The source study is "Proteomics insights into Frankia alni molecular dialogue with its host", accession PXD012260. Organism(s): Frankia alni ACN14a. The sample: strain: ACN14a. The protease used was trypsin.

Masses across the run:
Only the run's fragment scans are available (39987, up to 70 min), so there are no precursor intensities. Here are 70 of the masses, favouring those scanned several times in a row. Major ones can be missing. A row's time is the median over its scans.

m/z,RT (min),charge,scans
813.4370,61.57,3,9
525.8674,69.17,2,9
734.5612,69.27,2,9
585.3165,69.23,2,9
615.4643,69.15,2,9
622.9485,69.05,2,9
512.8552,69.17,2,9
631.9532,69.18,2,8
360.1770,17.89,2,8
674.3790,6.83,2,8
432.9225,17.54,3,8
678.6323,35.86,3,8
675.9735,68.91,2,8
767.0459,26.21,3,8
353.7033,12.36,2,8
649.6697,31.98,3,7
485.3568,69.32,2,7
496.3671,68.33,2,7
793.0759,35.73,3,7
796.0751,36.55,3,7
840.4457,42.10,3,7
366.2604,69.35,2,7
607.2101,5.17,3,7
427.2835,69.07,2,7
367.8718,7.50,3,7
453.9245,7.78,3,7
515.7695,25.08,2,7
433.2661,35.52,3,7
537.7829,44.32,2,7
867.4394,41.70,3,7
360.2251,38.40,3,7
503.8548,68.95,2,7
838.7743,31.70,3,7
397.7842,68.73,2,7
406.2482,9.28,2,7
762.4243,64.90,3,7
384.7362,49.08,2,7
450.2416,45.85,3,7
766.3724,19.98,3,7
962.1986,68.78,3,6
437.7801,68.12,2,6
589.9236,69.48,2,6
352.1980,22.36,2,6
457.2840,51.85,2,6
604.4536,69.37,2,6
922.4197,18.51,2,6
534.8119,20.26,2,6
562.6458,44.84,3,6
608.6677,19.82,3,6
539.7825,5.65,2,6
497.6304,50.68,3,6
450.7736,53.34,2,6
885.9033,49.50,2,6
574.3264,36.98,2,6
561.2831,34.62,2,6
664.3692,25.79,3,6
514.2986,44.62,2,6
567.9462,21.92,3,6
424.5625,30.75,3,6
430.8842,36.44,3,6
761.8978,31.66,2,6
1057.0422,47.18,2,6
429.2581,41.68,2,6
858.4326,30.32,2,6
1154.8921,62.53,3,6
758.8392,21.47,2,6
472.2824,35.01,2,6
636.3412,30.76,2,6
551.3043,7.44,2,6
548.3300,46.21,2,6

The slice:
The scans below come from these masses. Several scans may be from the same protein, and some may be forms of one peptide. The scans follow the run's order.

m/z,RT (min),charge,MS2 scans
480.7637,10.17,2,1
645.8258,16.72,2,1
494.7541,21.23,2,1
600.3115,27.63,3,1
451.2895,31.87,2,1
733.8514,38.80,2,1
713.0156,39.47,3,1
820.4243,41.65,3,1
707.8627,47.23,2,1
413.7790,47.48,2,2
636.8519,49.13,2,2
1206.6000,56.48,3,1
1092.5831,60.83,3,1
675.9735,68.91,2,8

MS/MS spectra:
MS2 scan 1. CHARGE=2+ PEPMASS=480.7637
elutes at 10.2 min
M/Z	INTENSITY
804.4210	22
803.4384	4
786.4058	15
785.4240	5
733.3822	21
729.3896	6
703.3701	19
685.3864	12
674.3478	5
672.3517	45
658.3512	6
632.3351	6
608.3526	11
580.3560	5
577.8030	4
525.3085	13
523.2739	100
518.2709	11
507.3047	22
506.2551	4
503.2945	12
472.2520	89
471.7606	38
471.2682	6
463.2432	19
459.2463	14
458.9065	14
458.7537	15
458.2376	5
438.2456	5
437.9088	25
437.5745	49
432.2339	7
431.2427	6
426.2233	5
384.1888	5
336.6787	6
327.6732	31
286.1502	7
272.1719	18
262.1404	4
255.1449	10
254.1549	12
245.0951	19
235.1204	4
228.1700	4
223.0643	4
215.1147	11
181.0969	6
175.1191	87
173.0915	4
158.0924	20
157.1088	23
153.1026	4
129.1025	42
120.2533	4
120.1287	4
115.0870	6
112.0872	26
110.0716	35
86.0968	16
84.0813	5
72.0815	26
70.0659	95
Matched peaks:
175.12 → y1 +R
503.29 → y5
632.34 → y6 +E
703.37 → y7 +A
804.42 → y8 +T
458.24 → b4
658.35 → b6 +SL
729.39 → b7 +A
786.41 → b8 +G
157.11 → y1-H2O
158.09 → y1-NH3
215.11 → y2-NH3
286.15 → y3-NH3
471.76 → precursor-H2O(2+)
472.25 → precursor-NH3(2+)
86.10 → Imm-L/I
112.09 → Imm-R-NH3
Best candidate: RTAESLAGR - 99%
Source protein: protein acetyllysine N-acetyltransferase (FRAAL3259, Q0RKQ2)

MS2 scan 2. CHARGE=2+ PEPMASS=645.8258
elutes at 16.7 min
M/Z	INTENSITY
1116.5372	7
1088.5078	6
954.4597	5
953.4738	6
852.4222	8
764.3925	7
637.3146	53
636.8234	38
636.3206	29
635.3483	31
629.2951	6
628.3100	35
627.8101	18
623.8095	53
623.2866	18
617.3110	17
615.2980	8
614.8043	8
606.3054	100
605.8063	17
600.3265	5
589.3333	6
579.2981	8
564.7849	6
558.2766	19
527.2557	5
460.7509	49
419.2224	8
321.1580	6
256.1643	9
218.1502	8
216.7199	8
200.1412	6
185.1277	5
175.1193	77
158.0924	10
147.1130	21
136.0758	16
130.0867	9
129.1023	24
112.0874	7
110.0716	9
Matched peaks:
175.12 → y1 +R
635.35 → y5
764.39 → y6 +E
460.75 → y7(2+) +R
527.26 → b5
852.42 → b8 +EPV
953.47 → b9 +T
1116.54 → b10 +Y
158.09 → y1-NH3
321.16 → y2-NH3
558.28 → y9-NH3(2+)
636.82 → precursor-H2O(2+)
637.31 → precursor-NH3(2+)
112.09 → Imm-R-NH3
136.08 → Imm-Y
Best candidate: TGPDREPVTYR - 99%
Source protein: Electron transfer oxidoreductase (FRAAL1031, Q0RRW9)

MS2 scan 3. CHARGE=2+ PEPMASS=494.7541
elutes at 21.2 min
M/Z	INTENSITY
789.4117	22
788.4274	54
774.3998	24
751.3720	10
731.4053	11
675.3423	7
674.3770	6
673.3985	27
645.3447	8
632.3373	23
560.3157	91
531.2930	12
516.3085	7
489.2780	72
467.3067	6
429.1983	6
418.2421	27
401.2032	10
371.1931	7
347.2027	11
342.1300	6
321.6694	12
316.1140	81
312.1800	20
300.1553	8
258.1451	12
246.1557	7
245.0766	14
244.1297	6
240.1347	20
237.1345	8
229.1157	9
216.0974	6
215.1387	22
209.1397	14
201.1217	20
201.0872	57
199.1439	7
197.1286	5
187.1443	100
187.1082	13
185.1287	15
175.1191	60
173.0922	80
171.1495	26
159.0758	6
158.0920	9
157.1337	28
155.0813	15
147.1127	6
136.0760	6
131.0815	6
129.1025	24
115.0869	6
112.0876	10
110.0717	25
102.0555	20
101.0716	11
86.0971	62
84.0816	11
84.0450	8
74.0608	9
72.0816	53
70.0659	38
Matched peaks:
175.12 → y1 +R
246.16 → y2 +A
347.20 → y3 +T
418.24 → y4 +A
489.28 → y5 +A
560.32 → y6 +A
673.40 → y7 +L
788.43 → y8 +D
201.09 → b2 +AE
316.11 → b3 +D
429.20 → b4 +L
158.09 → y1-NH3
173.09 → a2
401.20 → a4
157.13 → internal-LA-CO
185.13 → internal-LA
244.13 → internal-AAT
245.08 → internal-ED
300.16 → internal-DLA
371.19 → internal-DLAA
74.06 → Imm-T
84.05 → Imm-E-H2O
86.10 → Imm-L/I
102.06 → Imm-E
112.09 → Imm-R-NH3
Best candidate: AEDLAAATAR - 90%
Source protein: Uncharacterized protein (FRAAL2310, Q0RND0)

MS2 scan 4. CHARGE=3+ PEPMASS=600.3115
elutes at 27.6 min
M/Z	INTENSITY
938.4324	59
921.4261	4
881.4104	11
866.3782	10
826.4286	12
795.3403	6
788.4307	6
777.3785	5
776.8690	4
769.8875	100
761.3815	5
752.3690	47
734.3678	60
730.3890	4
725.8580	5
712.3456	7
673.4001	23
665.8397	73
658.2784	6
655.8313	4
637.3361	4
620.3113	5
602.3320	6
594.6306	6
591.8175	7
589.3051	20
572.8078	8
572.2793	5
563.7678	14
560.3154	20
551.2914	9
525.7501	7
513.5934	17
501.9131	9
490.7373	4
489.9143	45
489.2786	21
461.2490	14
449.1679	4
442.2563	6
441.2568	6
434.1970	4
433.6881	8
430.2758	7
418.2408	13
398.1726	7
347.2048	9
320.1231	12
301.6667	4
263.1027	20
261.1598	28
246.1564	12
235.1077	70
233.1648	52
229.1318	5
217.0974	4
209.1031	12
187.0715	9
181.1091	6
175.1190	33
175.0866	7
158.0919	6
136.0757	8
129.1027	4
Compared with scan 3, the neutral mass is about 810.42 Da heavier. The peaks in common include that scan's y1, y2, y3, y4, y5, y6, y7 and y8.
Matched peaks:
175.12 → y1 +R
246.16 → y2 +A
347.20 → y3 +T
418.24 → y4 +A
489.28 → y5 +A
560.32 → y6 +A
673.40 → y7 +L
788.43 → y8 +D
572.81 → y11(2+) +RAE
665.84 → y13(2+) +GE
734.37 → y14(2+) +H
489.91 → y14(3+)
769.89 → y15(2+) +A
513.59 → y15(3+)
826.43 → y16(2+) +L
551.29 → y16(3+)
261.16 → b2 +FL
563.77 → b10(2+)
620.31 → b11(2+) +L
655.83 → b12(2+) +A
158.09 → y1-NH3
229.13 → y2-NH3
725.86 → y14-NH3(2+)
761.38 → y15-NH3(2+)
233.16 → a2
594.63 → precursor-NH3(3+)
181.11 → internal-AH-CO
187.07 → internal-GE
209.10 → internal-AH
Best candidate: FLAHGERAEDLAAATAR - 99%
Source protein: Uncharacterized protein (FRAAL2310, Q0RND0)

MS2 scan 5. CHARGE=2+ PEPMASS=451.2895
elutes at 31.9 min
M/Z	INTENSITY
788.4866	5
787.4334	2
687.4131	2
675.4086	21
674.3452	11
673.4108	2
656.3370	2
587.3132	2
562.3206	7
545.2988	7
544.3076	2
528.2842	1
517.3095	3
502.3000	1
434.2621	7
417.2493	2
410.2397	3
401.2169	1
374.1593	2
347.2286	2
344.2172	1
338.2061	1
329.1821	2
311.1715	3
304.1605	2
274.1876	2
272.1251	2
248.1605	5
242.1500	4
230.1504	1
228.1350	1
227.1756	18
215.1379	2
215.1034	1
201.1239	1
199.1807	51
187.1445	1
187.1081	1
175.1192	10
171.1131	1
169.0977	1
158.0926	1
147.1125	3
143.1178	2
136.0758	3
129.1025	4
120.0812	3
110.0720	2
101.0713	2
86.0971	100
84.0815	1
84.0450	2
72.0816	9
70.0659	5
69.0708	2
Matched peaks:
147.11 → y1 +K
248.16 → y2 +T
347.23 → y3 +V
434.26 → y4 +S
562.32 → y5 +Q
675.41 → y6 +I
338.21 → y6(2+)
788.49 → y7 +L
227.18 → b2 +IL
129.10 → y1-H2O
230.15 → y2-H2O
544.31 → y5-H2O
545.30 → y5-NH3
199.18 → a2
169.10 → internal-SV-H2O
187.11 → internal-SV
201.12 → internal-VT
242.15 → internal-IQ
311.17 → internal-IQS-H2O
329.18 → internal-IQS
72.08 → Imm-V
84.05 → Imm-Q-NH3
84.08 → Imm-K-NH3
86.10 → Imm-L/I
101.07 → Imm-Q
Best candidate: ILIQSVTK - 99%
Source protein: N-acetyltransferase domain-containing protein (FRAAL6875, Q0RAP3)

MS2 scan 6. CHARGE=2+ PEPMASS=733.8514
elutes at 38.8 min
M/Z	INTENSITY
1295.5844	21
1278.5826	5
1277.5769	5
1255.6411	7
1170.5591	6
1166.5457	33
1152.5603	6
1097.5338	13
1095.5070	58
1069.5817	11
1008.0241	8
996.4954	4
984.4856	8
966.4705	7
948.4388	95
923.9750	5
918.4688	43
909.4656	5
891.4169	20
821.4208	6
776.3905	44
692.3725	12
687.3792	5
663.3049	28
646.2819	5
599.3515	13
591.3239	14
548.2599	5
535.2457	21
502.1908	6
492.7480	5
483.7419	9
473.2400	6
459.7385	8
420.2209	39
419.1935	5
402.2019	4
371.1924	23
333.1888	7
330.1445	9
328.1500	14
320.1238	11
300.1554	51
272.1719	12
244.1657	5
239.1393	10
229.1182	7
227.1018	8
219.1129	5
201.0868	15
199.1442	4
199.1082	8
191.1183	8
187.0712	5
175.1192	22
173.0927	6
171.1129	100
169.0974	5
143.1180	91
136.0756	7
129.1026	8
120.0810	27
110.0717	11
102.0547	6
Matched peaks:
175.12 → y1 +R
333.19 → y3 +GT
420.22 → y4 +S
535.25 → y5 +D
663.30 → y6 +Q
776.39 → y7 +L
891.42 → y8 +D
948.44 → y9 +G
1095.51 → y10 +F
548.26 → y10(2+)
1166.55 → y11 +A
1295.58 → y12 +E
171.11 → b2 +AV
300.16 → b3 +E
371.19 → b4 +A
646.28 → y6-NH3
1277.58 → y12-H2O
143.12 → a2
173.09 → internal-EA-CO
191.12 → internal-AF-CO
201.09 → internal-EA
219.11 → internal-AF
229.12 → internal-VE
320.12 → internal-FGD
102.05 → Imm-E
120.08 → Imm-F
1278.58 → y12-H2O iso1
Best candidate: AVEAFGDLQDSGTR at M+1 - 99%
Source protein: N-acetyltransferase domain-containing protein (FRAAL6875, Q0RAP3)

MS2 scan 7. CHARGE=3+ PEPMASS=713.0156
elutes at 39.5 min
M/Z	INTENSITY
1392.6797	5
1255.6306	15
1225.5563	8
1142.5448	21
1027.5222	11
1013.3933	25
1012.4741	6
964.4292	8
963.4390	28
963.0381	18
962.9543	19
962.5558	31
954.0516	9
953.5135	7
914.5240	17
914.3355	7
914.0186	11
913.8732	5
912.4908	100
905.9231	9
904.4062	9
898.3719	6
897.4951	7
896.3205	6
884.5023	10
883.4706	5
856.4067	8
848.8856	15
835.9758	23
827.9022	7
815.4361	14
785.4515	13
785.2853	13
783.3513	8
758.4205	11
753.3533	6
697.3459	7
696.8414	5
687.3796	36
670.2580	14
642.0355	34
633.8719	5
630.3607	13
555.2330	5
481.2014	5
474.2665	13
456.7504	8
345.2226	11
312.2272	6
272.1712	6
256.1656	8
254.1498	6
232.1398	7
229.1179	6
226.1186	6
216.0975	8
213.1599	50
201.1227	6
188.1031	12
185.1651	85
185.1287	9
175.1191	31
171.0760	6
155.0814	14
Matched peaks:
175.12 → y1 +R
232.14 → y2 +G
345.22 → y3 +L
474.27 → y4 +E
630.36 → y6 +GV
687.38 → y7 +G
758.42 → y8 +A
815.44 → y9 +G
912.49 → y10 +P
456.75 → y10(2+)
1027.52 → y11 +D
1142.54 → y12 +D
1255.63 → y13 +I
1392.68 → y14 +H
696.84 → y14(2+)
848.89 → y17(2+) +GSC(cam)
962.95 → y19(2+) +VE
1012.47 → y20(2+) +V
213.16 → b2 +LV
312.23 → b3 +V
1225.56 → b11
904.41 → y18-H2O(2+)
185.17 → a2
155.08 → internal-PG
201.12 → internal-VE-CO
226.12 → internal-PGA
229.12 → internal-VE
481.20 → internal-HIDD
697.35 → y14(2+) iso1
Best candidate: LVVEGSC(cam)HIDDPGAGGVELGR - 99%
Source protein: Uncharacterized protein (FRAAL3086, Q0RL75)

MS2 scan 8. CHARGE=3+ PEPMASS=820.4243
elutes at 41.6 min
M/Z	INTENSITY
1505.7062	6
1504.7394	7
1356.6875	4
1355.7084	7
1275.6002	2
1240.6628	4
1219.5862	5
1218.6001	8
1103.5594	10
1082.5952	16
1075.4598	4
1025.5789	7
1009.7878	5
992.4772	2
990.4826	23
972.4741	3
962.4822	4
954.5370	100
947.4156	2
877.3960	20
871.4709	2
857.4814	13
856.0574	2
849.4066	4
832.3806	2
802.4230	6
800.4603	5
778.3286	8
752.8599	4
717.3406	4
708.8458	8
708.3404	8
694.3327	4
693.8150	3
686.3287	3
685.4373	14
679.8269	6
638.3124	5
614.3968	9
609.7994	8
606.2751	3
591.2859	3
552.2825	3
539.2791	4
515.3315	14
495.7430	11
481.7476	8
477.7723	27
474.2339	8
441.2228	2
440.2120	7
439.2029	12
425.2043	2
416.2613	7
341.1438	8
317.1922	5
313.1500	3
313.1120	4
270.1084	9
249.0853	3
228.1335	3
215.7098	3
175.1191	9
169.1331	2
Matched peaks: none
Best candidate: no confident match

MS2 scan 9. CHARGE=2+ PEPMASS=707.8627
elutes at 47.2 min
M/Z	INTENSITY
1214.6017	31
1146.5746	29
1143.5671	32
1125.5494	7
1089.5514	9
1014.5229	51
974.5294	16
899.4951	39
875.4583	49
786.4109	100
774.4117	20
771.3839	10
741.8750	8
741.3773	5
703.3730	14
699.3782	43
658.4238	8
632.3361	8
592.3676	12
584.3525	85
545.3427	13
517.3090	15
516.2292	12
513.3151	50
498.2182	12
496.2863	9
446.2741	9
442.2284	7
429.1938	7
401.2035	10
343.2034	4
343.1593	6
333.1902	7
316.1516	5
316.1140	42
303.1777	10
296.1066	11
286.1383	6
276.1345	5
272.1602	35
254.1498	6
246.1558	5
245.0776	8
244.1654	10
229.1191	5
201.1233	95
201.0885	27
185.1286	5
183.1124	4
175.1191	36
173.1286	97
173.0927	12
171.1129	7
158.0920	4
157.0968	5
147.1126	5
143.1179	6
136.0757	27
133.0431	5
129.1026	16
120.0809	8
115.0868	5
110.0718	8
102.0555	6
Matched peaks:
175.12 → y1 +R
246.16 → y2 +A
303.18 → y3 +G
513.32 → y5 +PL
584.35 → y6 +A
699.38 → y7 +D
786.41 → y8 +S
899.50 → y9 +L
1014.52 → y10 +D
1143.57 → y11 +E
1214.60 → y12 +A
201.12 → b2 +SL
272.16 → b3 +A
401.20 → b4 +E
516.23 → b5 +D
158.09 → y1-NH3
496.29 → y5-NH3
1125.55 → y11-H2O
183.11 → b2-H2O
254.15 → b3-H2O
498.22 → b5-H2O
173.13 → a2
244.17 → a3
143.12 → internal-LG-CO
171.11 → internal-LG
173.09 → internal-AE-CO
185.13 → internal-LA
201.09 → internal-AE
229.12 → internal-DL
245.08 → internal-ED
316.11 → internal-AED
316.15 → internal-DLS
102.06 → Imm-E
Best candidate: SLAEDLSDAPLGAR - 99%
Source protein: Uncharacterized protein (FRAAL2310, Q0RND0)
Likely also present: VGIGDVTAADIASAR, charge 2, m/z 708.38; its peaks: b2 157.10, y3 333.19, b5 442.23, y5 517.31, y6 632.34, y7 703.37, y8 774.41, y9 875.46, y10 974.53, y11 1089.55, y12 1146.57

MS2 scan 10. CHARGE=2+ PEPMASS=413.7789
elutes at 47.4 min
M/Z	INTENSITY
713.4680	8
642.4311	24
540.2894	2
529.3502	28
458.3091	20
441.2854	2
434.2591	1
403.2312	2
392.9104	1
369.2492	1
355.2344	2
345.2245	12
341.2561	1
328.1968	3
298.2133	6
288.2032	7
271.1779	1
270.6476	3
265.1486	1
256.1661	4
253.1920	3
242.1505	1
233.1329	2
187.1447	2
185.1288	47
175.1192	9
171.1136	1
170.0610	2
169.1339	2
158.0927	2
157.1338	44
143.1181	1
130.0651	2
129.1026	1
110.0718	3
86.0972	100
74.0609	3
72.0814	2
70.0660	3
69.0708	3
Matched peaks:
175.12 → y1 +R
288.20 → y2 +I
345.22 → y3 +G
458.31 → y4 +L
529.35 → y5 +A
642.43 → y6 +L
713.47 → y7 +A
185.13 → b2 +IA
298.21 → b3 +L
369.25 → b4 +A
158.09 → y1-NH3
271.18 → y2-NH3
328.20 → y3-NH3
441.29 → y4-NH3
157.13 → a2
341.26 → a4
143.12 → internal-LG-CO
171.11 → internal-LG
242.15 → internal-ALG
256.17 → internal-ALA
355.23 → internal-LALG
86.10 → Imm-L/I
Best candidate: IALALGIR - 99%
Source protein: Electron transfer oxidoreductase (FRAAL1031, Q0RRW9)

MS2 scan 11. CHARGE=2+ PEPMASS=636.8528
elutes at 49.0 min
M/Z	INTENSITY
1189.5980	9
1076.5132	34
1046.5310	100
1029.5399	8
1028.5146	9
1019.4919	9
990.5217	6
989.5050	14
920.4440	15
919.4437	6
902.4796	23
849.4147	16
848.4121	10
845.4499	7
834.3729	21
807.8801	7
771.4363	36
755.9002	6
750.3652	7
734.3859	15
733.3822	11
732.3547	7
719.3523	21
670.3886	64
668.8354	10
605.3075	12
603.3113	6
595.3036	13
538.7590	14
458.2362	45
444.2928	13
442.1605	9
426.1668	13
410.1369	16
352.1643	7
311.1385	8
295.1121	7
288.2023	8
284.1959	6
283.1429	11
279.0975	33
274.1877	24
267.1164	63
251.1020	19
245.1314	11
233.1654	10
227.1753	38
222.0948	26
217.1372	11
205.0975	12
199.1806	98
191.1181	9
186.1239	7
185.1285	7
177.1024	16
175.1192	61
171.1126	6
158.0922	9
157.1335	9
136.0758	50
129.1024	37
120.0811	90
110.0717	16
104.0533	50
Matched peaks:
175.12 → y1 +R
288.20 → y2 +L
444.29 → y4 +GV
670.39 → y6 +PE
771.44 → y7 +T
902.48 → y8 +M
989.51 → y9 +S
1046.53 → y10 +G
227.18 → b2 +LL
284.20 → b3 +G
603.31 → b6 +SMT
158.09 → y1-NH3
1028.51 → y10-H2O
199.18 → a2
104.05 → Imm-M
Best candidate: LLGSMTPEGVLR - 99%
Source protein: N-acetyltransferase domain-containing protein (FRAAL6875, Q0RAP3)
Likely also present: MYDYFLGGKDNFPADR, charge 3, m/z 636.96; its peaks: b2 295.11, b3 410.14, y4 458.24, y5 605.31, y7 834.37, y9 1019.49, y10 1076.51, y11 1189.60

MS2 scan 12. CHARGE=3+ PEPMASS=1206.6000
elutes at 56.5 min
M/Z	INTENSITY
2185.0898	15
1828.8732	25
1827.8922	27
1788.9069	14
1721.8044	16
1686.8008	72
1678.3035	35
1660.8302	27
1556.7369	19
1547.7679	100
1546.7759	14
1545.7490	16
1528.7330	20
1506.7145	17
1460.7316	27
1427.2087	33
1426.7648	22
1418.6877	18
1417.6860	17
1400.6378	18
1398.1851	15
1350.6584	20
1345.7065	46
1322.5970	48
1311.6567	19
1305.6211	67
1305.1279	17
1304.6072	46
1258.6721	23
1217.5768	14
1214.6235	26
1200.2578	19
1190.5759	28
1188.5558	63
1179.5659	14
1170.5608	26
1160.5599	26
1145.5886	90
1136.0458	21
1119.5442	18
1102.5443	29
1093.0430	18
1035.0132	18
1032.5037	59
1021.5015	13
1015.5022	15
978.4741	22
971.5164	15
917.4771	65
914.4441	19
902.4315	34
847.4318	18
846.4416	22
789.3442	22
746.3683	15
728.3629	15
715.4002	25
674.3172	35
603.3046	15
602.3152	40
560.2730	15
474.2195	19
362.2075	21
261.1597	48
Matched peaks: none
Best candidate: no confident match

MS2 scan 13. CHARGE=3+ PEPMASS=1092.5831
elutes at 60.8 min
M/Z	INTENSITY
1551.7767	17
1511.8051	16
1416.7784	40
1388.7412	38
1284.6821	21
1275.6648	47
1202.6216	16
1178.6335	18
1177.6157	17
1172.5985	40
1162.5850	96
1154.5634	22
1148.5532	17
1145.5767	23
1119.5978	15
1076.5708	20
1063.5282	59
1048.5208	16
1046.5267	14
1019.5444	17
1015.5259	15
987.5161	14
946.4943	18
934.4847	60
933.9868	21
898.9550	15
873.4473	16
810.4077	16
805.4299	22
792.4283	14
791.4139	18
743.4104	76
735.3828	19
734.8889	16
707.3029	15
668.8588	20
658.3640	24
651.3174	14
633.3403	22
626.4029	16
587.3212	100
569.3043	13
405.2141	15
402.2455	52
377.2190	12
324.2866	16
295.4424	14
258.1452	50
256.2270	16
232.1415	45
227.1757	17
Matched peaks:
232.14 → y2 +GR
402.25 → y4 +GL
587.32 → y6 +GQ
658.36 → y7 +A
805.43 → y8 +F
934.48 → y9 +E
1063.53 → y10 +E
1162.59 → y11 +V
1275.66 → y12 +I
1388.74 → y13 +L
258.15 → b3 +SVA
405.21 → b4 +F
1145.58 → y11-NH3
377.22 → a4
227.18 → internal-LL
Best candidate: SVAFPTSPVSPDAVLLMTALIVEEFAGQGLGR at M+3 - 90%
Source protein: N-acetyltransferase domain-containing protein (FRAAL6875, Q0RAP3)

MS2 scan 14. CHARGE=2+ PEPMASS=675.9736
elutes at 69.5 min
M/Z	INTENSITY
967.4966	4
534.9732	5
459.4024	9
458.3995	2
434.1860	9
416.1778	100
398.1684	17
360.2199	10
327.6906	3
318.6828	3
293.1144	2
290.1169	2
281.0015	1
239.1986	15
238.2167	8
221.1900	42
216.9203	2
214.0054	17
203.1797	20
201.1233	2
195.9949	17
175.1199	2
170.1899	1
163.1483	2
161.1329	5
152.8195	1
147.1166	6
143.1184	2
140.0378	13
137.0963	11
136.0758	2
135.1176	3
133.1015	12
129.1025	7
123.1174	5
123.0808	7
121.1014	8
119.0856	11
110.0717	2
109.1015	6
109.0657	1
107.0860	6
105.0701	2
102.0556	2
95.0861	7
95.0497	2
Matched peaks: none
Best candidate: no reliable match

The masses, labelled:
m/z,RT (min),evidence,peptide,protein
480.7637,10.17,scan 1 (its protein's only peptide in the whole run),RTAESLAGR,protein acetyllysine N-acetyltransferase (Q0RKQ2) (rests on one peptide)
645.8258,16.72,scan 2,TGPDREPVTYR,Electron transfer oxidoreductase (Q0RRW9)
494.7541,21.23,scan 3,AEDLAAATAR,Uncharacterized protein (Q0RND0)
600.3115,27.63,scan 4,FLAHGERAEDLAAATAR,Uncharacterized protein (Q0RND0)
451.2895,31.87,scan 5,ILIQSVTK,N-acetyltransferase domain-containing protein (Q0RAP3)
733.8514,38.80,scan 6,AVEAFGDLQDSGTR at M+1,N-acetyltransferase domain-containing protein (Q0RAP3)
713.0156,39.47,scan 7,LVVEGSC(cam)HIDDPGAGGVELGR,Uncharacterized protein (Q0RL75)
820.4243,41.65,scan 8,no label,-
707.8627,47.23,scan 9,SLAEDLSDAPLGAR,Uncharacterized protein (Q0RND0)
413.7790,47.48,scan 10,IALALGIR,Electron transfer oxidoreductase (Q0RRW9)
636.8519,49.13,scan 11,LLGSMTPEGVLR,N-acetyltransferase domain-containing protein (Q0RAP3)
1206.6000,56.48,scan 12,no label,-
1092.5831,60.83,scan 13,SVAFPTSPVSPDAVLLMTALIVEEFAGQGLGR at M+3,N-acetyltransferase domain-containing protein (Q0RAP3)
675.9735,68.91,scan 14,no label,-

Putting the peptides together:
- Scans 2 and 10: 2 peptides of Electron transfer oxidoreductase (FRAAL1031, Q0RRW9). These scans cover residues 160-170 and 184-191 of its 436 residues.
- Scans 3, 4 and 9: 3 peptides of Uncharacterized protein (FRAAL2310, Q0RND0). These scans cover residues 59-75 and 96-109 of its 118 residues.
- Scans 5, 6, 11 and 13: 4 peptides of N-acetyltransferase domain-containing protein (FRAAL6875, Q0RAP3). These scans cover residues 94-133, 142-155 and 201-212 of its 221 residues.